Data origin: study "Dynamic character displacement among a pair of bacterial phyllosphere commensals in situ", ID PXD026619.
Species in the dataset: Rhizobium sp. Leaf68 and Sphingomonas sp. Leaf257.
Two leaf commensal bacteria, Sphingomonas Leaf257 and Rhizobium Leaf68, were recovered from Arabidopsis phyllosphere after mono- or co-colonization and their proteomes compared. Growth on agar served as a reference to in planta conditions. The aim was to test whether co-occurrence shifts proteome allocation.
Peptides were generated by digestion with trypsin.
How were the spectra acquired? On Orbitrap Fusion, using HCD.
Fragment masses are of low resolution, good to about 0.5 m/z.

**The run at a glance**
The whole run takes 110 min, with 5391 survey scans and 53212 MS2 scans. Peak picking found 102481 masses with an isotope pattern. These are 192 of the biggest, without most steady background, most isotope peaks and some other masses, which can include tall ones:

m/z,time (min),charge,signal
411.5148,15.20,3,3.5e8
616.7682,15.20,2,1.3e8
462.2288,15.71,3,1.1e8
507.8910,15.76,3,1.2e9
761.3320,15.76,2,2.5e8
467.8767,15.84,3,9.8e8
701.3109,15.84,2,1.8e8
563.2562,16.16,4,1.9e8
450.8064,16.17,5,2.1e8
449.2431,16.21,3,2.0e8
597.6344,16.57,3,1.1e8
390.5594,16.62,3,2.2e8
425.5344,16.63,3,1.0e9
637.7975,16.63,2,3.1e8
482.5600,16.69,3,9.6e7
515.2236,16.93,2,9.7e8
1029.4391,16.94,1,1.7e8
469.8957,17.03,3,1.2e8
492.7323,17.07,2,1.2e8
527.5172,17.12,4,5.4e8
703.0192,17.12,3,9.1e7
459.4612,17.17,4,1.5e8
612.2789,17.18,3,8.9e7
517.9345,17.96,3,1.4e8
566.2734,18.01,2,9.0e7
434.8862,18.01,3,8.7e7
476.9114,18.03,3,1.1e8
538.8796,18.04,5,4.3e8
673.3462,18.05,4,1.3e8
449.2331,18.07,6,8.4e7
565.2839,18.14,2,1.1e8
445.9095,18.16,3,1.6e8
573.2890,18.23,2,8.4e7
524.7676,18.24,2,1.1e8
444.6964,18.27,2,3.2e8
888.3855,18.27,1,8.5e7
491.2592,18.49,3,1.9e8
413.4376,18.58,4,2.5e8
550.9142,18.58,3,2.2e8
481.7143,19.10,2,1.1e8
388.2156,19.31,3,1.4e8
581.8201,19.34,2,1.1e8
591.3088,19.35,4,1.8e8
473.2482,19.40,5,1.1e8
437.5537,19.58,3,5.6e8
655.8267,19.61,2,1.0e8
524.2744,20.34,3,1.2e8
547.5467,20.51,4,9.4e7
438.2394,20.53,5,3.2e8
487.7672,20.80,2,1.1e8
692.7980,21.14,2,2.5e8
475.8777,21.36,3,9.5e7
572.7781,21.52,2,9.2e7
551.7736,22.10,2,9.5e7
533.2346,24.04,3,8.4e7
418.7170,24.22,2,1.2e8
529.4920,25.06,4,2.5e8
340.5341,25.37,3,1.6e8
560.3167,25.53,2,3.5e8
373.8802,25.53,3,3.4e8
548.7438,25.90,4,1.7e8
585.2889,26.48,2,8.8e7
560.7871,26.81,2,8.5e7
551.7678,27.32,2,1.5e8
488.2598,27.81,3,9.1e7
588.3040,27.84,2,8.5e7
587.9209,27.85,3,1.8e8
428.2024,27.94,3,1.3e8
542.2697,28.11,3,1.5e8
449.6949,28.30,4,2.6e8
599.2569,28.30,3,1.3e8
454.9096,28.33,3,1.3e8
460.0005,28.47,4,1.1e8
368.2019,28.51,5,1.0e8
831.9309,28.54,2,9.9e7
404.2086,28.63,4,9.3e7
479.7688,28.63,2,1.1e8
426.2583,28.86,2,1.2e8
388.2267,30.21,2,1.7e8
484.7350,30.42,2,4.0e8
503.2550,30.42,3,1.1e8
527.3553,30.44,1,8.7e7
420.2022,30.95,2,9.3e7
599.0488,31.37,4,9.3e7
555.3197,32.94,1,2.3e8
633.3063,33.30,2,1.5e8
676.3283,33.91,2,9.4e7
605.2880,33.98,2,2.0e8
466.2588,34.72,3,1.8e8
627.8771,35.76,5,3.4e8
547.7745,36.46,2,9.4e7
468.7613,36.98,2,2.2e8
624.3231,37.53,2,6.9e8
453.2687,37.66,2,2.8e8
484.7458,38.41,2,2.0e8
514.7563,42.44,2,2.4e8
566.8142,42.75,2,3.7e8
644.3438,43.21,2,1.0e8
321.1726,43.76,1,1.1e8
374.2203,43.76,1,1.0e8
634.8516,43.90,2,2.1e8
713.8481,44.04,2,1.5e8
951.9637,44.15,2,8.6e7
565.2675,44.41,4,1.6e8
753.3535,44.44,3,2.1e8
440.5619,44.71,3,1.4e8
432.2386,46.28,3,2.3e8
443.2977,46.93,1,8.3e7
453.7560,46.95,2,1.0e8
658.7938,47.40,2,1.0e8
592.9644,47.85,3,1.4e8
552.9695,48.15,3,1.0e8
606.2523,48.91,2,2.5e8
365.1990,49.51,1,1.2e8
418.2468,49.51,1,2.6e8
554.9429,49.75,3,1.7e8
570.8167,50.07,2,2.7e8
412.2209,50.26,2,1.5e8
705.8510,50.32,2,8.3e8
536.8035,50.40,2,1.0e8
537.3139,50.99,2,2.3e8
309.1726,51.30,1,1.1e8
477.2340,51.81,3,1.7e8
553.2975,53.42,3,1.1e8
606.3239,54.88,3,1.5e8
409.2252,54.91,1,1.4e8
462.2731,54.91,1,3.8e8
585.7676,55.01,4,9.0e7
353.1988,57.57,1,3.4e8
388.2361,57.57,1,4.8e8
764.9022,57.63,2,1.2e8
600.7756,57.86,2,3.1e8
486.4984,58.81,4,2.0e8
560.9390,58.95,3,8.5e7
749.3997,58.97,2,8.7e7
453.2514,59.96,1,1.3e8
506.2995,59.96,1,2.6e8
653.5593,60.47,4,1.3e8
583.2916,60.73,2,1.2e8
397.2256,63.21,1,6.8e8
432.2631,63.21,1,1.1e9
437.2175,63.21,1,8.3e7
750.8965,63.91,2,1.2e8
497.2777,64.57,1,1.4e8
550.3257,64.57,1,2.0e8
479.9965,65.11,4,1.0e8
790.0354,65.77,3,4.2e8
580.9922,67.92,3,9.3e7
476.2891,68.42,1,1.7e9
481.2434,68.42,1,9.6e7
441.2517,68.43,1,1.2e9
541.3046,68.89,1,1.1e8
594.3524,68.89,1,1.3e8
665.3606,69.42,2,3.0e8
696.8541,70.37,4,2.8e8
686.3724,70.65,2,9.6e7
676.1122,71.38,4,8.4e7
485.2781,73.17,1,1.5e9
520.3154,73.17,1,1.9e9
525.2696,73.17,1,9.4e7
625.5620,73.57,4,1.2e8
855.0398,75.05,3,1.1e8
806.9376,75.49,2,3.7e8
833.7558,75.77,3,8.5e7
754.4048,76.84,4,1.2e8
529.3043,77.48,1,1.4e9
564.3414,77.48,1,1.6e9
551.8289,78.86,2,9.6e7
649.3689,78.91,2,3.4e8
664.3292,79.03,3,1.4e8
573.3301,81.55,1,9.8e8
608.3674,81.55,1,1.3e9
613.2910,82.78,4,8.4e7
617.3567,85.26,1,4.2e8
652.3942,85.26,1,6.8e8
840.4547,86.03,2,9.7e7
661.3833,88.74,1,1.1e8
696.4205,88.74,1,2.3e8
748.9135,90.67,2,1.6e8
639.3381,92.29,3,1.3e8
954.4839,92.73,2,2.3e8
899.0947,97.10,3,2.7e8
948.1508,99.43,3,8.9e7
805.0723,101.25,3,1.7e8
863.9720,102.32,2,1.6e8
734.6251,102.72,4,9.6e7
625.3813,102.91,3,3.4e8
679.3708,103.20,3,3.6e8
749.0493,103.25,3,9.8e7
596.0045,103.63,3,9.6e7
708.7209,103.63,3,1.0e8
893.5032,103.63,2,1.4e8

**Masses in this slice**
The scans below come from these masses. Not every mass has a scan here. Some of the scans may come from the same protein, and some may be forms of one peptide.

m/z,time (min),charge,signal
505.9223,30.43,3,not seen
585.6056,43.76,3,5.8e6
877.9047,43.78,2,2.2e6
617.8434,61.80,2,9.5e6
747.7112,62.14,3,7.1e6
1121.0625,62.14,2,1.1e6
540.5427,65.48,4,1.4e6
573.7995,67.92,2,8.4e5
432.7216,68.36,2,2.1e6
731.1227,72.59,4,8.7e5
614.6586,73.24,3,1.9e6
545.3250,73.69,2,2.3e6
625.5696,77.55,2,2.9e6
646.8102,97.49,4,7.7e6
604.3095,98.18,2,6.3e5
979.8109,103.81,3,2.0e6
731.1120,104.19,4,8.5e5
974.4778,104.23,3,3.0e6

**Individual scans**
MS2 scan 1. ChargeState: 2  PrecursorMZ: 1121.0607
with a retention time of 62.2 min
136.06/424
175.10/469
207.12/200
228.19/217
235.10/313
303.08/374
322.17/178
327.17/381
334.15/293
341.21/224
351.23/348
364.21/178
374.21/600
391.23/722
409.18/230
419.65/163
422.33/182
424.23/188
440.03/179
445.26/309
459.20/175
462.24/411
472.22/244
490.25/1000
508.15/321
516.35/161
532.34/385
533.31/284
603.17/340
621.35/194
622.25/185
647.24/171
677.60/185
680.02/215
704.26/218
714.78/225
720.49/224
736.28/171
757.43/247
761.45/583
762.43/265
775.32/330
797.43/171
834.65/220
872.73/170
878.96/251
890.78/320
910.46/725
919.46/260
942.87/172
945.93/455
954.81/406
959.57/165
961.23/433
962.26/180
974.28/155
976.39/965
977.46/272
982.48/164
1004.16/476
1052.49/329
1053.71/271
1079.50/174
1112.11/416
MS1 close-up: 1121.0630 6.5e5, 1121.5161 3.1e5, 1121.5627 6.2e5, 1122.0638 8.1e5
Top candidate: YAVQITVADVRDGAC(+57.02)SSSTLK
Probability: 90%
Protein: Deoxyhypusine synthase-like protein (HKX05_01245, A0A147J7C0, Sphingomonas sanguinis)
Peak identities:
136.06/424 = none
175.10/469 = none
207.12/200 = a2
228.19/217 = none
235.10/313 = b2
303.08/374 = none
322.17/178 = none
327.17/381 = none
334.15/293 = b3
341.21/224 = none
351.23/348 = none
364.21/178 = none
374.21/600 = none
391.23/722 = none
409.18/230 = none
419.65/163 = none
422.33/182 = none
424.23/188 = none
440.03/179 = none
445.26/309 = b4-NH3
459.20/175 = none
462.24/411 = b4
472.22/244 = none
490.25/1000 = none
508.15/321 = none
516.35/161 = none
532.34/385 = none
533.31/284 = none
603.17/340 = none
621.35/194 = none
622.25/185 = none
647.24/171 = none
677.60/185 = none
680.02/215 = none
704.26/218 = none
714.78/225 = none
720.49/224 = none
736.28/171 = none
757.43/247 = b7-H2O
761.45/583 = none
762.43/265 = none
775.32/330 = b7
797.43/171 = none
834.65/220 = none
872.73/170 = none
878.96/251 = none
890.78/320 = y17²⁺
910.46/725 = y9
919.46/260 = none
942.87/172 = none
945.93/455 = none
954.81/406 = y18²⁺
959.57/165 = none
961.23/433 = none
962.26/180 = none
974.28/155 = none
976.39/965 = none
977.46/272 = none
982.48/164 = none
1004.16/476 = y19²⁺
1052.49/329 = none
1053.71/271 = none
1079.50/174 = none
1112.11/416 = precursor-H2O²⁺

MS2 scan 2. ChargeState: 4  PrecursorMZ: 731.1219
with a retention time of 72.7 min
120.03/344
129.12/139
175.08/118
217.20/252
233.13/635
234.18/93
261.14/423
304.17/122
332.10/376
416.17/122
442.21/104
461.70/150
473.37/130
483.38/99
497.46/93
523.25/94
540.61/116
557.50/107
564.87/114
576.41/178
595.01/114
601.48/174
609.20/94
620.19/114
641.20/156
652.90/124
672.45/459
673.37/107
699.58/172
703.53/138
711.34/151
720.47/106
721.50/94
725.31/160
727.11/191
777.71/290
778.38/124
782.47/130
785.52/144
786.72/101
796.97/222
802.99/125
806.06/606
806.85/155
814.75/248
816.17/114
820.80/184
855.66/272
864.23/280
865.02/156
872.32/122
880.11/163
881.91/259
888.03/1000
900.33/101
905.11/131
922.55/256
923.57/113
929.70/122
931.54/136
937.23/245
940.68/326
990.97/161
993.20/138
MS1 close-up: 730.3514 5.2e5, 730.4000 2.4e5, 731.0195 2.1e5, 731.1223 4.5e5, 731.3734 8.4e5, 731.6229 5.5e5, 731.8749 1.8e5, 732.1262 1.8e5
Top candidate: LFAMQSAGHVAVVGTGDEASAHIAQGLAGR
Probability: 99%
Protein: UDP-N-acetylmuramoylalanine--D-glutamate ligase (murD, A0A7Y7QSI3, Sphingomonas sanguinis)
Peak identities:
120.03/344 = imm. F
129.12/139 = none
175.08/118 = y1
217.20/252 = none
233.13/635 = a2
234.18/93 = none
261.14/423 = b2
304.17/122 = a3
332.10/376 = b3
416.17/122 = y4
442.21/104 = none
461.70/150 = none
473.37/130 = y5
483.38/99 = none
497.46/93 = y10²⁺
523.25/94 = none
540.61/116 = none
557.50/107 = b11²⁺
564.87/114 = none
576.41/178 = none
595.01/114 = none
601.48/174 = y6
609.20/94 = none
620.19/114 = none
641.20/156 = none
652.90/124 = none
672.45/459 = y7
673.37/107 = y7 isotope
699.58/172 = none
703.53/138 = none
711.34/151 = none
720.47/106 = none
721.50/94 = none
725.31/160 = y23³⁺
727.11/191 = none
777.71/290 = y16²⁺ or y25³⁺
778.38/124 = none
782.47/130 = none
785.52/144 = y8
786.72/101 = none
796.97/222 = none
802.99/125 = none
806.06/606 = y17²⁺
806.85/155 = none
814.75/248 = none
816.17/114 = none
820.80/184 = none
855.66/272 = y18²⁺
864.23/280 = none
865.02/156 = none
872.32/122 = none
880.11/163 = none
881.91/259 = none
888.03/1000 = y28³⁺
900.33/101 = none
905.11/131 = y19²⁺
922.55/256 = y9
923.57/113 = y9 isotope
929.70/122 = none
931.54/136 = none
937.23/245 = none
940.68/326 = y20²⁺
990.97/161 = none
993.20/138 = none

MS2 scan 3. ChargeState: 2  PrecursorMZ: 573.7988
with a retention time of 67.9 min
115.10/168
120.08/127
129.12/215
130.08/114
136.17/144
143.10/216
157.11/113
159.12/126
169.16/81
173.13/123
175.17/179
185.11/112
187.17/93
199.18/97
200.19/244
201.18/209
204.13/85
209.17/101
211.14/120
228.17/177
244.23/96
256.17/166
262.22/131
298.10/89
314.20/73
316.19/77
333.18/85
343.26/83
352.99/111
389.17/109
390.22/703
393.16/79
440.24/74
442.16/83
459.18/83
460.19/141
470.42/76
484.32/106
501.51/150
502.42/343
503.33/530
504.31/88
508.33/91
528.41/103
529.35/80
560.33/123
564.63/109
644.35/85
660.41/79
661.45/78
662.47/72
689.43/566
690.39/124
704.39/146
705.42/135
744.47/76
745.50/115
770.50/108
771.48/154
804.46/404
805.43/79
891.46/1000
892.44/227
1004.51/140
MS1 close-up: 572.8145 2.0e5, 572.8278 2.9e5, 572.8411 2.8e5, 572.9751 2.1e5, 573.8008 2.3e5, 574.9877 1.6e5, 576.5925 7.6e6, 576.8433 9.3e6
Top candidate: AAISDWLGASR
Probability: 99%
Protein: DNA mismatch repair protein MutS (NS319_12165, A0A147HVE0, Sphingomonas sanguinis)
Peak identities:
115.10/168 = a2
120.08/127 = none
129.12/215 = none
130.08/114 = none
136.17/144 = none
143.10/216 = b2
157.11/113 = y1-H2O
159.12/126 = imm. W
169.16/81 = none
173.13/123 = none
175.17/179 = y1
185.11/112 = none
187.17/93 = none
199.18/97 = none
200.19/244 = none
201.18/209 = none
204.13/85 = none
209.17/101 = none
211.14/120 = none
228.17/177 = a3
244.23/96 = none
256.17/166 = b3
262.22/131 = y2
298.10/89 = none
314.20/73 = none
316.19/77 = y3-NH3
333.18/85 = y3
343.26/83 = b4
352.99/111 = none
389.17/109 = none
390.22/703 = y4
393.16/79 = none
440.24/74 = b5-H2O
442.16/83 = none
459.18/83 = none
460.19/141 = none
470.42/76 = none
484.32/106 = none
501.51/150 = none
502.42/343 = none
503.33/530 = y5
504.31/88 = y5 isotope
508.33/91 = none
528.41/103 = none
529.35/80 = none
560.33/123 = none
564.63/109 = none
644.35/85 = b6
660.41/79 = none
661.45/78 = none
662.47/72 = none
689.43/566 = y6
690.39/124 = y6 isotope
704.39/146 = none
705.42/135 = none
744.47/76 = none
745.50/115 = none
770.50/108 = none
771.48/154 = none
804.46/404 = y7
805.43/79 = y7 isotope
891.46/1000 = y8
892.44/227 = y8 isotope
1004.51/140 = y9

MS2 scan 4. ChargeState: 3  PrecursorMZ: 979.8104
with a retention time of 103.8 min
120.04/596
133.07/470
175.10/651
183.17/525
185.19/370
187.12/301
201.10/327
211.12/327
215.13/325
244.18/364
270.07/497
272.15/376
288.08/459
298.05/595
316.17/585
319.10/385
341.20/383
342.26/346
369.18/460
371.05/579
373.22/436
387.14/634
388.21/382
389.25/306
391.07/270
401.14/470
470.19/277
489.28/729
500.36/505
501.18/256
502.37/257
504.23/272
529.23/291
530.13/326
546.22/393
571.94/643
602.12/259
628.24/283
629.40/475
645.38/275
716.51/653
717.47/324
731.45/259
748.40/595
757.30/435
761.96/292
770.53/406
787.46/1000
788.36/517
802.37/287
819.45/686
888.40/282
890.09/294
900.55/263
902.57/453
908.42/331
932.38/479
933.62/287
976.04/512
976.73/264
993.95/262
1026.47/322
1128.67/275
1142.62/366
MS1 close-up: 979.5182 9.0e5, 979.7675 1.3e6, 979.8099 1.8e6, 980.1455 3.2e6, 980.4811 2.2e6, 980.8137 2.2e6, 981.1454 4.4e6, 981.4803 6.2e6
Top candidate: VDTALEQMVFAEAGSVM(+15.99)PLLASDAYHR
Probability: 99%
Protein: Deoxyhypusine synthase-like protein (HKX05_01245, A0A147J7C0, Sphingomonas sanguinis)
Peak identities:
120.04/596 = imm. F
133.07/470 = none
175.10/651 = y1
183.17/525 = none
185.19/370 = none
187.12/301 = a2
201.10/327 = none
211.12/327 = none
215.13/325 = b2
244.18/364 = none
270.07/497 = none
272.15/376 = none
288.08/459 = a3
298.05/595 = none
316.17/585 = b3
319.10/385 = none
341.20/383 = none
342.26/346 = none
369.18/460 = none
371.05/579 = none
373.22/436 = none
387.14/634 = b4
388.21/382 = none
389.25/306 = none
391.07/270 = none
401.14/470 = none
470.19/277 = none
489.28/729 = none
500.36/505 = b5
501.18/256 = none
502.37/257 = none
504.23/272 = none
529.23/291 = y4-NH3
530.13/326 = none
546.22/393 = y4
571.94/643 = none
602.12/259 = y17³⁺
628.24/283 = none
629.40/475 = b6
645.38/275 = y11²⁺ or y18-H2O³⁺
716.51/653 = none
717.47/324 = none
731.45/259 = none
748.40/595 = y6
757.30/435 = b7
761.96/292 = none
770.53/406 = y21³⁺
787.46/1000 = none
788.36/517 = none
802.37/287 = y15²⁺ or y7-NH3
819.45/686 = y7
888.40/282 = b8
890.09/294 = none
900.55/263 = none
902.57/453 = y17²⁺
908.42/331 = none
932.38/479 = y8
933.62/287 = none
976.04/512 = y18²⁺
976.73/264 = none
993.95/262 = none
1026.47/322 = none
1128.67/275 = none
1142.62/366 = y10

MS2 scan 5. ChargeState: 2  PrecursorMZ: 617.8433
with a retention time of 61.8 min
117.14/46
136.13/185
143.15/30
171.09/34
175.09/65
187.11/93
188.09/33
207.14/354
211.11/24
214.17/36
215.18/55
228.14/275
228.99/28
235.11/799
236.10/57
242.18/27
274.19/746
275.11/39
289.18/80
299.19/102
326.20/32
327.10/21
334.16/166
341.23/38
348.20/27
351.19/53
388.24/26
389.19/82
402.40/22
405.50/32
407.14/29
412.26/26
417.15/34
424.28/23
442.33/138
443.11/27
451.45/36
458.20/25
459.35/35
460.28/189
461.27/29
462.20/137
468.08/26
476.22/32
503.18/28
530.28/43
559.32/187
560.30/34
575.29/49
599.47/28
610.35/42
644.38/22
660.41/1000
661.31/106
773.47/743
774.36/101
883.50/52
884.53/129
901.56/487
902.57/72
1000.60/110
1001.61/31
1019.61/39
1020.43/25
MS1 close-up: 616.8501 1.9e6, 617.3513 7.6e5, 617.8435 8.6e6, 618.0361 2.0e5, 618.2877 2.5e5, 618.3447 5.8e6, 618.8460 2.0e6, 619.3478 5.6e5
Compared with scan 1, this peptide measures about 1006.43 Da lighter. Recurring here: scan 1's b2, b3 and b4.
Top candidate: YAVQITVADVR
Probability: 99%
Protein: Deoxyhypusine synthase-like protein (HKX05_01245, A0A147J7C0, Sphingomonas sanguinis)
Peak identities:
117.14/46 = none
136.13/185 = none
143.15/30 = none
171.09/34 = none
175.09/65 = y1
187.11/93 = none
188.09/33 = none
207.14/354 = a2
211.11/24 = none
214.17/36 = none
215.18/55 = none
228.14/275 = none
228.99/28 = none
235.11/799 = b2
236.10/57 = none
242.18/27 = none
274.19/746 = y2
275.11/39 = none
289.18/80 = none
299.19/102 = none
326.20/32 = none
327.10/21 = none
334.16/166 = b3
341.23/38 = none
348.20/27 = none
351.19/53 = none
388.24/26 = none
389.19/82 = y3
402.40/22 = none
405.50/32 = none
407.14/29 = none
412.26/26 = none
417.15/34 = none
424.28/23 = none
442.33/138 = y4-H2O or y8-H2O²⁺
443.11/27 = none
451.45/36 = none
458.20/25 = none
459.35/35 = none
460.28/189 = y4
461.27/29 = y4 isotope
462.20/137 = b4
468.08/26 = none
476.22/32 = none
503.18/28 = none
530.28/43 = none
559.32/187 = y5
560.30/34 = y5 isotope
575.29/49 = b5
599.47/28 = none
610.35/42 = none
644.38/22 = none
660.41/1000 = y6
661.31/106 = y6 isotope
773.47/743 = y7
774.36/101 = y7 isotope
883.50/52 = y8-H2O
884.53/129 = y8-NH3
901.56/487 = y8
902.57/72 = y8 isotope
1000.60/110 = y9
1001.61/31 = y9 isotope
1019.61/39 = none
1020.43/25 = none

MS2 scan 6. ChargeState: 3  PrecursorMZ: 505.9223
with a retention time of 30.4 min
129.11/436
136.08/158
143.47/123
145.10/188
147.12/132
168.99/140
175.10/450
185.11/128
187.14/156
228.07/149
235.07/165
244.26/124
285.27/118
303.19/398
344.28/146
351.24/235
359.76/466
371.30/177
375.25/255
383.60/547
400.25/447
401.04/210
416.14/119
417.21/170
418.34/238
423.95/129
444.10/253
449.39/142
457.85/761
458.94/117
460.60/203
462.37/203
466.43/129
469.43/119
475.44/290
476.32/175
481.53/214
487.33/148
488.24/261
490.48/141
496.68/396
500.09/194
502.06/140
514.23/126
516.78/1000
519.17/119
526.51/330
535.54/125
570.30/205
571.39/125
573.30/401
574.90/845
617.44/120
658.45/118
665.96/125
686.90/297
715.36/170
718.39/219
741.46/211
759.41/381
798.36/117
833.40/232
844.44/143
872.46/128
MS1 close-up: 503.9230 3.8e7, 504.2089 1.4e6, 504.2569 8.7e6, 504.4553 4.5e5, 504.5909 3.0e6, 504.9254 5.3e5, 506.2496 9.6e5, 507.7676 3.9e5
Top candidate: KGPGETLDGGWDKR
Probability: 98%
Protein: DNA mismatch repair protein MutS (NS319_12165, A0A147HVE0, Sphingomonas sanguinis)
Peak identities:
129.11/436 = none
136.08/158 = none
143.47/123 = none
145.10/188 = none
147.12/132 = none
168.99/140 = none
175.10/450 = y1
185.11/128 = none
187.14/156 = none
228.07/149 = none
235.07/165 = none
244.26/124 = none
285.27/118 = none
303.19/398 = y2
344.28/146 = none
351.24/235 = none
359.76/466 = y6²⁺
371.30/177 = none
375.25/255 = none
383.60/547 = none
400.25/447 = none
401.04/210 = none
416.14/119 = none
417.21/170 = y7²⁺
418.34/238 = y3
423.95/129 = none
444.10/253 = none
449.39/142 = none
457.85/761 = none
458.94/117 = none
460.60/203 = none
462.37/203 = none
466.43/129 = none
469.43/119 = none
475.44/290 = none
476.32/175 = none
481.53/214 = none
487.33/148 = none
488.24/261 = none
490.48/141 = none
496.68/396 = none
500.09/194 = precursor-H2O³⁺
502.06/140 = none
514.23/126 = none
516.78/1000 = none
519.17/119 = none
526.51/330 = none
535.54/125 = none
570.30/205 = b6
571.39/125 = none
573.30/401 = none
574.90/845 = none
617.44/120 = y11²⁺
658.45/118 = none
665.96/125 = y12²⁺
686.90/297 = none
715.36/170 = none
718.39/219 = y6
741.46/211 = none
759.41/381 = none
798.36/117 = b8
833.40/232 = y7
844.44/143 = none
872.46/128 = none

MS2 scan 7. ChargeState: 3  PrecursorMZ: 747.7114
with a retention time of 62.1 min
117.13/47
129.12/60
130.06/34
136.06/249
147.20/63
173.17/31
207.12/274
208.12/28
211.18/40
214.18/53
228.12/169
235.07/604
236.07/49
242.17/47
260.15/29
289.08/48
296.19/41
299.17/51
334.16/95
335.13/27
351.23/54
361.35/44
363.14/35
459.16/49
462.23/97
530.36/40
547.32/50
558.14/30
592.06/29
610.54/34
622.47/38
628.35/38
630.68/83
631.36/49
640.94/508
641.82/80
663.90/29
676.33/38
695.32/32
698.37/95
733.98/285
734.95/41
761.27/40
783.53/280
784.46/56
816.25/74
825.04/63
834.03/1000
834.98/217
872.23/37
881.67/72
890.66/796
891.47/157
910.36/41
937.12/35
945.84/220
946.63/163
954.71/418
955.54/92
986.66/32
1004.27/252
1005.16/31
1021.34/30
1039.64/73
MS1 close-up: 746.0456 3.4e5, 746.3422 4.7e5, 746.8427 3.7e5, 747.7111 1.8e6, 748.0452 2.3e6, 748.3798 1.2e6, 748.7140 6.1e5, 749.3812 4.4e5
Same neutral mass as scan 1, at another charge and at about the same time. The peaks in common include scan 1's b2, b3, b4, y9, y17²⁺, y18²⁺ and y19²⁺.
Top candidate: YAVQITVADVRDGAC(+57.02)SSSTLK
Probability: 99%
Protein: Deoxyhypusine synthase-like protein (HKX05_01245, A0A147J7C0, Sphingomonas sanguinis)
Peak identities:
117.13/47 = none
129.12/60 = y1-H2O
130.06/34 = none
136.06/249 = imm. Y
147.20/63 = y1
173.17/31 = none
207.12/274 = a2
208.12/28 = none
211.18/40 = none
214.18/53 = none
228.12/169 = none
235.07/604 = b2
236.07/49 = none
242.17/47 = y2-H2O
260.15/29 = y2
289.08/48 = none
296.19/41 = none
299.17/51 = none
334.16/95 = b3
335.13/27 = none
351.23/54 = none
361.35/44 = y3
363.14/35 = none
459.16/49 = none
462.23/97 = b4
530.36/40 = none
547.32/50 = none
558.14/30 = none
592.06/29 = none
610.54/34 = none
622.47/38 = y6
628.35/38 = none
630.68/83 = none
631.36/49 = none
640.94/508 = y12²⁺
641.82/80 = none
663.90/29 = none
676.33/38 = b6
695.32/32 = none
698.37/95 = y13²⁺
733.98/285 = y14²⁺
734.95/41 = none
761.27/40 = none
783.53/280 = y15²⁺
784.46/56 = none
816.25/74 = none
825.04/63 = none
834.03/1000 = y16²⁺
834.98/217 = none
872.23/37 = none
881.67/72 = none
890.66/796 = y17²⁺
891.47/157 = none
910.36/41 = y9
937.12/35 = none
945.84/220 = y18-H2O²⁺ or y18-NH3²⁺
946.63/163 = none
954.71/418 = y18²⁺
955.54/92 = none
986.66/32 = none
1004.27/252 = y19²⁺
1005.16/31 = none
1021.34/30 = none
1039.64/73 = none

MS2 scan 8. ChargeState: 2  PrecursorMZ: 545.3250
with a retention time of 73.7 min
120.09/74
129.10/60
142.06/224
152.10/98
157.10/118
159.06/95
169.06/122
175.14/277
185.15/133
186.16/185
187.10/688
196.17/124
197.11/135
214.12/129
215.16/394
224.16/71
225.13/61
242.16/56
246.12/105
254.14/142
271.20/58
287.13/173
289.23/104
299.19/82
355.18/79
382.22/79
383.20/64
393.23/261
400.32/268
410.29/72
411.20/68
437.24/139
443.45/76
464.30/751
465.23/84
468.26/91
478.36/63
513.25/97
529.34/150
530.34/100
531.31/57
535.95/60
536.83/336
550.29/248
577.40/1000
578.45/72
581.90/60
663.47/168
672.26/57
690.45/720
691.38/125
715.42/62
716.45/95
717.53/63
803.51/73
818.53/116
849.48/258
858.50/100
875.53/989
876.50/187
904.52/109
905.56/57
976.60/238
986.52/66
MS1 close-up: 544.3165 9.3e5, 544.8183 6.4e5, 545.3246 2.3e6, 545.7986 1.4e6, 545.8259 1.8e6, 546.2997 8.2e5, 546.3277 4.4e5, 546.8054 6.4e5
Top candidate: LTGQLLAFAR
Probability: 99%
Protein: histidine kinase (N4G62_04650, A0ABU5LNL7, Sphingomonas sanguinis)
Peak identities:
120.09/74 = imm. F
129.10/60 = none
142.06/224 = none
152.10/98 = none
157.10/118 = y1-H2O
159.06/95 = none
169.06/122 = none
175.14/277 = y1
185.15/133 = none
186.16/185 = none
187.10/688 = a2
196.17/124 = none
197.11/135 = b2-H2O
214.12/129 = none
215.16/394 = b2
224.16/71 = none
225.13/61 = none
242.16/56 = none
246.12/105 = y2
254.14/142 = b3-H2O
271.20/58 = none
287.13/173 = none
289.23/104 = y5²⁺
299.19/82 = none
355.18/79 = none
382.22/79 = b4-H2O
383.20/64 = none
393.23/261 = y3
400.32/268 = b4
410.29/72 = none
411.20/68 = none
437.24/139 = none
443.45/76 = none
464.30/751 = y4
465.23/84 = y4 isotope
468.26/91 = none
478.36/63 = none
513.25/97 = b5
529.34/150 = none
530.34/100 = none
531.31/57 = none
535.95/60 = none
536.83/336 = none
550.29/248 = none
577.40/1000 = y5
578.45/72 = y5 isotope
581.90/60 = none
663.47/168 = none
672.26/57 = none
690.45/720 = y6
691.38/125 = y6 isotope
715.42/62 = none
716.45/95 = none
717.53/63 = none
803.51/73 = none
818.53/116 = y7
849.48/258 = none
858.50/100 = y8-NH3
875.53/989 = y8
876.50/187 = y8 isotope
904.52/109 = none
905.56/57 = none
976.60/238 = y9
986.52/66 = none

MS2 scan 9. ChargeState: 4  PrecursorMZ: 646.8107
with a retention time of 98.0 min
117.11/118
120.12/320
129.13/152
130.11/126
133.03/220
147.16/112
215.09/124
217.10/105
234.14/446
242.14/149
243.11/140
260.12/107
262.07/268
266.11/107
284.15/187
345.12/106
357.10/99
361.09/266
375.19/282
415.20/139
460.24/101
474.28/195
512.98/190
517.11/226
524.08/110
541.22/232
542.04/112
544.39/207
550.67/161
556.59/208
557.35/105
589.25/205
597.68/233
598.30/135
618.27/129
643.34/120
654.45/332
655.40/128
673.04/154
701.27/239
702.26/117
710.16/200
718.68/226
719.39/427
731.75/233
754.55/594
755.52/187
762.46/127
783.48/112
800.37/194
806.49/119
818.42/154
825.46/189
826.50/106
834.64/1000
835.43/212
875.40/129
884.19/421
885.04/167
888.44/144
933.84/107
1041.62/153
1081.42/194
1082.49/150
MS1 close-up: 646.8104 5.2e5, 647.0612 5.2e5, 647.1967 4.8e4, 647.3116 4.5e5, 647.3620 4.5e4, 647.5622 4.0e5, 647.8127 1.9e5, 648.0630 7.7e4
Top candidate: none found

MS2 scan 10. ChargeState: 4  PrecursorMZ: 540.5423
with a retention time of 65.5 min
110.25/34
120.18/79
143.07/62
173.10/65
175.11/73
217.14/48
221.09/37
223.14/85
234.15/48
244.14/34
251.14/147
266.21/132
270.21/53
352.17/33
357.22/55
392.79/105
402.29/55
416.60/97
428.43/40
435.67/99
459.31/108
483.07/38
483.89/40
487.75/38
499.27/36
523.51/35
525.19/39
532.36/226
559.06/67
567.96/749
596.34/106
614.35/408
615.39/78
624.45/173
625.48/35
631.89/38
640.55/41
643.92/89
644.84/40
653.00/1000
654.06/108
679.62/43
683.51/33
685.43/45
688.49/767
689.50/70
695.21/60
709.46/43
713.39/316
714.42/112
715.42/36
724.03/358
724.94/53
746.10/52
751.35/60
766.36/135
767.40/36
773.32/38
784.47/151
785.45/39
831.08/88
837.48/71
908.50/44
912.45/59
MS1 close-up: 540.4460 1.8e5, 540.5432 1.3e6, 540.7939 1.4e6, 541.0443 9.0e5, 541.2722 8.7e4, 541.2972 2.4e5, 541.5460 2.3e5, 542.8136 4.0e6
Top candidate: HLTFDVAAGLAGRVPDHVQR
Probability: 99%
Protein: N-(5'-phosphoribosyl)anthranilate isomerase (trpF, A0A147I4N4, Sphingomonas sanguinis)
Peak identities:
110.25/34 = none
120.18/79 = imm. F
143.07/62 = none
173.10/65 = none
175.11/73 = y1
217.14/48 = none
221.09/37 = none
223.14/85 = a2
234.15/48 = none
244.14/34 = none
251.14/147 = b2
266.21/132 = none
270.21/53 = none
352.17/33 = b3
357.22/55 = b6²⁺
392.79/105 = b7²⁺
402.29/55 = y3
416.60/97 = y11³⁺
428.43/40 = none
435.67/99 = y12³⁺
459.31/108 = y13³⁺
483.07/38 = none
483.89/40 = none
487.75/38 = none
499.27/36 = b4
523.51/35 = none
525.19/39 = none
532.36/226 = y9²⁺
559.06/67 = none
567.96/749 = y10²⁺
596.34/106 = b5-H2O
614.35/408 = b5
615.39/78 = none
624.45/173 = y11²⁺
625.48/35 = none
631.89/38 = none
640.55/41 = none
643.92/89 = y12-H2O²⁺
644.84/40 = none
653.00/1000 = y12²⁺
654.06/108 = none
679.62/43 = none
683.51/33 = none
685.43/45 = none
688.49/767 = y13²⁺
689.50/70 = none
695.21/60 = none
709.46/43 = none
713.39/316 = b6
714.42/112 = b6 isotope
715.42/36 = none
724.03/358 = y14²⁺
724.94/53 = none
746.10/52 = none
751.35/60 = y6
766.36/135 = b7-H2O
767.40/36 = b7-H2O isotope
773.32/38 = none
784.47/151 = b7
785.45/39 = b7 isotope
831.08/88 = y16²⁺
837.48/71 = b8-H2O
908.50/44 = none
912.45/59 = b9

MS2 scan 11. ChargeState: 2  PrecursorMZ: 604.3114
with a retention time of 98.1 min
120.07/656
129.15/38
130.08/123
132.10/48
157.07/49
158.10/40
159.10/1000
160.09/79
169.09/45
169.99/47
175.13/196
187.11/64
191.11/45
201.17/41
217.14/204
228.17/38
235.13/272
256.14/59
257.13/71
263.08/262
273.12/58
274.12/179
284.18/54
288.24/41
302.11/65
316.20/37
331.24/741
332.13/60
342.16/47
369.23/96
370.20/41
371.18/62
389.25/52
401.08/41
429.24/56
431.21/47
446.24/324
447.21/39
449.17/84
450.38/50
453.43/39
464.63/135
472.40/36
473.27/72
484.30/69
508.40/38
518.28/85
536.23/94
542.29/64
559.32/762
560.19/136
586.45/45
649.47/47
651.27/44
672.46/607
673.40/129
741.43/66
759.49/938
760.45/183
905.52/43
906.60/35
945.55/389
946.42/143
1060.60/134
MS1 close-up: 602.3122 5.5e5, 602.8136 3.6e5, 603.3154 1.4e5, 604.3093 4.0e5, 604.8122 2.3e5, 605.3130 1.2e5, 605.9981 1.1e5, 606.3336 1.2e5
Top candidate: FDWSLLDGVR
Probability: 99%
Protein: N-(5'-phosphoribosyl)anthranilate isomerase (trpF, A0A147I4N4, Sphingomonas sanguinis)
Peak identities:
120.07/656 = none
129.15/38 = none
130.08/123 = none
132.10/48 = none
157.07/49 = y1-H2O
158.10/40 = none
159.10/1000 = imm. W
160.09/79 = none
169.09/45 = none
169.99/47 = none
175.13/196 = y1
187.11/64 = none
191.11/45 = none
201.17/41 = none
217.14/204 = none
228.17/38 = none
235.13/272 = a2
256.14/59 = y2-H2O
257.13/71 = y2-NH3
263.08/262 = b2
273.12/58 = none
274.12/179 = y2
284.18/54 = none
288.24/41 = none
302.11/65 = none
316.20/37 = none
331.24/741 = y3
332.13/60 = none
342.16/47 = none
369.23/96 = none
370.20/41 = none
371.18/62 = none
389.25/52 = none
401.08/41 = none
429.24/56 = y4-NH3
431.21/47 = b3-H2O
446.24/324 = y4
447.21/39 = y4 isotope
449.17/84 = b3
450.38/50 = none
453.43/39 = none
464.63/135 = none
472.40/36 = none
473.27/72 = y8²⁺
484.30/69 = none
508.40/38 = none
518.28/85 = b4-H2O
536.23/94 = b4
542.29/64 = y5-NH3
559.32/762 = y5
560.19/136 = y5 isotope
586.45/45 = none
649.47/47 = none
651.27/44 = none
672.46/607 = y6
673.40/129 = y6 isotope
741.43/66 = y7-H2O
759.49/938 = y7
760.45/183 = y7 isotope
905.52/43 = none
906.60/35 = none
945.55/389 = y8
946.42/143 = y8 isotope
1060.60/134 = y9

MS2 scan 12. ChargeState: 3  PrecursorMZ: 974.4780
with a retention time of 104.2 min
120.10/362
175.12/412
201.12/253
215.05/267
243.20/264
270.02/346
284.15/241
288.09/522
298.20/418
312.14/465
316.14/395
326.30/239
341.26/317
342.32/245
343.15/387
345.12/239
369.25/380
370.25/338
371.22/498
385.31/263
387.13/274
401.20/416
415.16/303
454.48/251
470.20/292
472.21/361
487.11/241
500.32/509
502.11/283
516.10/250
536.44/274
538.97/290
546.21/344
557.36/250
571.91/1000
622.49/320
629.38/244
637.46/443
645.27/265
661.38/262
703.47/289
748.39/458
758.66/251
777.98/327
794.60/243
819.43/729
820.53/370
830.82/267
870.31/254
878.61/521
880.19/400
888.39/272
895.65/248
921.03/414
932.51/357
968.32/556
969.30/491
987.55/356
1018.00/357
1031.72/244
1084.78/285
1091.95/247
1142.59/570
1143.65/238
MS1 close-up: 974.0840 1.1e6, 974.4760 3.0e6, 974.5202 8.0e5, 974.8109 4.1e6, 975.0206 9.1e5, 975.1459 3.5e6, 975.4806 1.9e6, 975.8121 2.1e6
Relative to scan 4, this peptide measures about 16.00 Da lighter. Shared peaks include scan 4's b6, b8, y1, y4, y6, y7, y8 and y10. Shifted by that mass, divided by the ion's charge: scan 4's y18²⁺ to 968.32.
Top candidate: VDTALEQMVFAEAGSVMPLLASDAYHR
Probability: 99%
Protein: Deoxyhypusine synthase-like protein (HKX05_01245, A0A147J7C0, Sphingomonas sanguinis)
Peak identities:
120.10/362 = imm. F
175.12/412 = y1
201.12/253 = none
215.05/267 = b2
243.20/264 = none
270.02/346 = none
284.15/241 = none
288.09/522 = a3
298.20/418 = b3-H2O
312.14/465 = y2
316.14/395 = b3
326.30/239 = none
341.26/317 = none
342.32/245 = none
343.15/387 = none
345.12/239 = none
369.25/380 = none
370.25/338 = none
371.22/498 = none
385.31/263 = none
387.13/274 = b4
401.20/416 = none
415.16/303 = none
454.48/251 = none
470.20/292 = none
472.21/361 = none
487.11/241 = none
500.32/509 = b5
502.11/283 = none
516.10/250 = none
536.44/274 = none
538.97/290 = none
546.21/344 = y4
557.36/250 = none
571.91/1000 = y10²⁺
622.49/320 = none
629.38/244 = b6
637.46/443 = y11²⁺
645.27/265 = none
661.38/262 = y5
703.47/289 = b13²⁺
748.39/458 = y6
758.66/251 = none
777.98/327 = none
794.60/243 = y15²⁺
819.43/729 = y7
820.53/370 = y7 isotope
830.82/267 = none
870.31/254 = none
878.61/521 = none
880.19/400 = none
888.39/272 = b8
895.65/248 = none
921.03/414 = none
932.51/357 = y8
968.32/556 = y18²⁺
969.30/491 = none
987.55/356 = b9
1018.00/357 = y19²⁺
1031.72/244 = none
1084.78/285 = none
1091.95/247 = none
1142.59/570 = y10
1143.65/238 = y10 isotope

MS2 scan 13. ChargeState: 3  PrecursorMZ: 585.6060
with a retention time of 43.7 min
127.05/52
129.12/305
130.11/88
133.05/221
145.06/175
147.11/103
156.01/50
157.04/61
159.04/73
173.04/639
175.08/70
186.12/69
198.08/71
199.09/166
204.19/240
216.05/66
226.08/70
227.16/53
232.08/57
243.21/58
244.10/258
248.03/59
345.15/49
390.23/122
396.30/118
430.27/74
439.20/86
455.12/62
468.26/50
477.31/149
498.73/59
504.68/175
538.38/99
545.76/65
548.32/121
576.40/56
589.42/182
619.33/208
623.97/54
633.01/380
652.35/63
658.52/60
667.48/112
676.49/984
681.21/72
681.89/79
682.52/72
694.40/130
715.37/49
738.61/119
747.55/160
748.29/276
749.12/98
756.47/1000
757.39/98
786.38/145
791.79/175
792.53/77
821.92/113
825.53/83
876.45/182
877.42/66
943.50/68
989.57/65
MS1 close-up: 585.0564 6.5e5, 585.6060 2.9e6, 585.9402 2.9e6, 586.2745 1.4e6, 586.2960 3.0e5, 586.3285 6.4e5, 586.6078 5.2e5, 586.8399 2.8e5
Top candidate: DGAC(+57.02)SSSTLKEAASWGK
Probability: 99%
Protein: Deoxyhypusine synthase-like protein (HKX05_01245, A0A147J7C0, Sphingomonas sanguinis)
Peak identities:
127.05/52 = none
129.12/305 = y1-H2O
130.11/88 = none
133.05/221 = none
145.06/175 = a2
147.11/103 = y1
156.01/50 = none
157.04/61 = none
159.04/73 = imm. W
173.04/639 = b2
175.08/70 = none
186.12/69 = y2-H2O
198.08/71 = none
199.09/166 = none
204.19/240 = y2
216.05/66 = a3
226.08/70 = b3-H2O
227.16/53 = none
232.08/57 = none
243.21/58 = none
244.10/258 = b3
248.03/59 = none
345.15/49 = none
390.23/122 = y3
396.30/118 = none
430.27/74 = none
439.20/86 = y8²⁺
455.12/62 = none
468.26/50 = none
477.31/149 = y4
498.73/59 = none
504.68/175 = y14³⁺ or b10²⁺
538.38/99 = none
545.76/65 = y10²⁺
548.32/121 = y5
576.40/56 = none
589.42/182 = y11²⁺
619.33/208 = y6
623.97/54 = none
633.01/380 = y12²⁺
652.35/63 = none
658.52/60 = none
667.48/112 = y13-H2O²⁺
676.49/984 = y13²⁺
681.21/72 = none
681.89/79 = none
682.52/72 = none
694.40/130 = none
715.37/49 = none
738.61/119 = none
747.55/160 = y14-H2O²⁺
748.29/276 = y7 or b8-H2O
749.12/98 = none
756.47/1000 = y14²⁺
757.39/98 = none
786.38/145 = none
791.79/175 = y15²⁺
792.53/77 = none
821.92/113 = none
825.53/83 = none
876.45/182 = y8
877.42/66 = y8 isotope
943.50/68 = none
989.57/65 = y9

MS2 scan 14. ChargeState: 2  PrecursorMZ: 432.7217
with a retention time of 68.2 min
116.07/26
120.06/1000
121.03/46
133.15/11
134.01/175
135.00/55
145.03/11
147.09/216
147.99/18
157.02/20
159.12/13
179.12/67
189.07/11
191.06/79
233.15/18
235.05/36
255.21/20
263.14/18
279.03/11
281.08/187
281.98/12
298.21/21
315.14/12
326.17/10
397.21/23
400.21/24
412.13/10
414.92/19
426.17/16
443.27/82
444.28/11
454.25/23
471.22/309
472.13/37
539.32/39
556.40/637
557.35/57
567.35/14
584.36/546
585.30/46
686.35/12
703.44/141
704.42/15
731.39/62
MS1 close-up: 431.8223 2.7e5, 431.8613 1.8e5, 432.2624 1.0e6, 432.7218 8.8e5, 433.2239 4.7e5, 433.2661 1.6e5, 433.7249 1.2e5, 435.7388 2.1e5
Top candidate: RWGAIFD
Probability: 98%
Protein: Deoxyhypusine synthase-like protein (HKX05_01245, A0A147J7C0, Sphingomonas sanguinis)
Peak identities:
116.07/26 = y1-H2O
120.06/1000 = imm. F
121.03/46 = none
133.15/11 = none
134.01/175 = y1
135.00/55 = none
145.03/11 = none
147.09/216 = none
147.99/18 = none
157.02/20 = none
159.12/13 = none
179.12/67 = none
189.07/11 = none
191.06/79 = none
233.15/18 = none
235.05/36 = none
255.21/20 = none
263.14/18 = none
279.03/11 = none
281.08/187 = y2
281.98/12 = none
298.21/21 = none
315.14/12 = none
326.17/10 = none
397.21/23 = none
400.21/24 = b3
412.13/10 = none
414.92/19 = none
426.17/16 = none
443.27/82 = a4
444.28/11 = none
454.25/23 = b4-NH3
471.22/309 = b4
472.13/37 = b4 isotope
539.32/39 = none
556.40/637 = none
557.35/57 = none
567.35/14 = none
584.36/546 = b5
585.30/46 = b5 isotope
686.35/12 = none
703.44/141 = a6
704.42/15 = none
731.39/62 = b6

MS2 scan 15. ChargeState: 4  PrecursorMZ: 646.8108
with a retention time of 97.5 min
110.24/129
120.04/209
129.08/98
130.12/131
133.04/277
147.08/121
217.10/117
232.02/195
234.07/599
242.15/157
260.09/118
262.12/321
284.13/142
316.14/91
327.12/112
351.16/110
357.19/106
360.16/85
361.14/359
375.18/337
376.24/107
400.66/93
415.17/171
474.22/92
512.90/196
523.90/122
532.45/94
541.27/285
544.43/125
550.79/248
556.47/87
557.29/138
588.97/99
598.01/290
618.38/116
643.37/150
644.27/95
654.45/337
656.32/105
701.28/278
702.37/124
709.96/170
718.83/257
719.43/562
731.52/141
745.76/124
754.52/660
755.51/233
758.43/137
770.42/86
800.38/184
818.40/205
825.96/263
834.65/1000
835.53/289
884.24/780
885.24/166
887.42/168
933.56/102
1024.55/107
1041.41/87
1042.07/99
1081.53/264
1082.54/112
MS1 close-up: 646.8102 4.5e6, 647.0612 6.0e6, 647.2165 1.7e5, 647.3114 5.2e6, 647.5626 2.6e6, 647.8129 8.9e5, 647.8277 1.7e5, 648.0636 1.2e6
Top candidate: no reliable match

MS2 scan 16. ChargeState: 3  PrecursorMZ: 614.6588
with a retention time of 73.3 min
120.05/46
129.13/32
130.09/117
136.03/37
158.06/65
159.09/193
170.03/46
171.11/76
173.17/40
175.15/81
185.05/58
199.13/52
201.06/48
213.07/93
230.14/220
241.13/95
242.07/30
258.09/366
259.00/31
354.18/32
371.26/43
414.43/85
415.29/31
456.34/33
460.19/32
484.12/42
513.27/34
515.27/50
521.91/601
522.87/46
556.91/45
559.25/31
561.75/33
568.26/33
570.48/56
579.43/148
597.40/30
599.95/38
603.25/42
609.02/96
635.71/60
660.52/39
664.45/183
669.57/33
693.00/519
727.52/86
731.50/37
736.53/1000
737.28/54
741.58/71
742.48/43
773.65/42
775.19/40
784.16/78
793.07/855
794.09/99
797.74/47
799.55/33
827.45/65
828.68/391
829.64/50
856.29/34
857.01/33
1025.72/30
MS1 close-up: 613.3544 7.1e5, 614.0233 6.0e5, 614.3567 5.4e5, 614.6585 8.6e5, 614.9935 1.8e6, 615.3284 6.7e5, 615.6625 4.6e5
Top candidate: WALSGGLDAGNVGEAIRR
Probability: 99%
Protein: N-(5'-phosphoribosyl)anthranilate isomerase (trpF, A0A147I4N4, Sphingomonas sanguinis)
Peak identities:
120.05/46 = none
129.13/32 = none
130.09/117 = none
136.03/37 = none
158.06/65 = y1-NH3
159.09/193 = imm. W
170.03/46 = none
171.11/76 = none
173.17/40 = none
175.15/81 = y1
185.05/58 = none
199.13/52 = none
201.06/48 = none
213.07/93 = none
230.14/220 = a2
241.13/95 = b2-NH3
242.07/30 = none
258.09/366 = b2
259.00/31 = none
354.18/32 = none
371.26/43 = b3
414.43/85 = none
415.29/31 = none
456.34/33 = none
460.19/32 = none
484.12/42 = none
513.27/34 = none
515.27/50 = none
521.91/601 = y10²⁺ or b11²⁺
522.87/46 = none
556.91/45 = none
559.25/31 = none
561.75/33 = none
568.26/33 = none
570.48/56 = none
579.43/148 = y11²⁺
597.40/30 = none
599.95/38 = b13²⁺
603.25/42 = none
609.02/96 = precursor-H2O³⁺
635.71/60 = none
660.52/39 = none
664.45/183 = y13²⁺ or b14²⁺
669.57/33 = none
693.00/519 = y14²⁺
727.52/86 = y15-H2O²⁺
731.50/37 = none
736.53/1000 = y15²⁺
737.28/54 = none
741.58/71 = none
742.48/43 = none
773.65/42 = none
775.19/40 = none
784.16/78 = none
793.07/855 = y16²⁺
794.09/99 = none
797.74/47 = none
799.55/33 = none
827.45/65 = none
828.68/391 = y17²⁺
829.64/50 = none
856.29/34 = none
857.01/33 = none
1025.72/30 = none

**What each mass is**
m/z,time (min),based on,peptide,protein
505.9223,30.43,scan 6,KGPGETLDGGWDKR,DNA mismatch repair protein MutS (A0A147HVE0)
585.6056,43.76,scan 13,DGAC(+57.02)SSSTLKEAASWGK,Deoxyhypusine synthase-like protein (A0A147J7C0)
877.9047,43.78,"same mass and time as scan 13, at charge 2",DGAC(+57.02)SSSTLKEAASWGK,Deoxyhypusine synthase-like protein (A0A147J7C0)
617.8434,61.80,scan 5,YAVQITVADVR,Deoxyhypusine synthase-like protein (A0A147J7C0)
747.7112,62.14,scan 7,YAVQITVADVRDGAC(+57.02)SSSTLK,Deoxyhypusine synthase-like protein (A0A147J7C0)
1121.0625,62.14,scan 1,YAVQITVADVRDGAC(+57.02)SSSTLK,Deoxyhypusine synthase-like protein (A0A147J7C0)
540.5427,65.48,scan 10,HLTFDVAAGLAGRVPDHVQR,trpF
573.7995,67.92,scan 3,AAISDWLGASR,DNA mismatch repair protein MutS (A0A147HVE0)
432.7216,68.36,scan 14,RWGAIFD,Deoxyhypusine synthase-like protein (A0A147J7C0)
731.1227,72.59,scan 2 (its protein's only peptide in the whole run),LFAMQSAGHVAVVGTGDEASAHIAQGLAGR,murD (rests on one peptide)
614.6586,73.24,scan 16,WALSGGLDAGNVGEAIRR,trpF
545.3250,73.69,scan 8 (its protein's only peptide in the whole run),LTGQLLAFAR,histidine kinase (A0ABU5LNL7) (rests on one peptide)
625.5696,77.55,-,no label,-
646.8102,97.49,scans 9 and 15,no label,-
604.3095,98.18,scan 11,FDWSLLDGVR,trpF
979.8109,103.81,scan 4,VDTALEQMVFAEAGSVM(+15.99)PLLASDAYHR,Deoxyhypusine synthase-like protein (A0A147J7C0)
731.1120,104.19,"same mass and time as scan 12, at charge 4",VDTALEQMVFAEAGSVMPLLASDAYHR,Deoxyhypusine synthase-like protein (A0A147J7C0)
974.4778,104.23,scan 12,VDTALEQMVFAEAGSVMPLLASDAYHR,Deoxyhypusine synthase-like protein (A0A147J7C0)

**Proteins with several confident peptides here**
- Scans 1, 4, 5, 7, 12, 13 and 14: 5 peptides of Deoxyhypusine synthase-like protein (HKX05_01245, A0A147J7C0, Sphingomonas sanguinis). These scans cover residues 280-334 and 344-350 of its 350 residues.
- Scans 3 and 6: 2 peptides of DNA mismatch repair protein MutS (NS319_12165, A0A147HVE0, Sphingomonas sanguinis). These scans cover residues 57-70 and 134-144 of its 175 residues.
- Scans 10, 11 and 16: 3 peptides of N-(5'-phosphoribosyl)anthranilate isomerase (trpF, A0A147I4N4, Sphingomonas sanguinis). These scans cover residues 38-57, 147-156 and 161-178 of its 213 residues.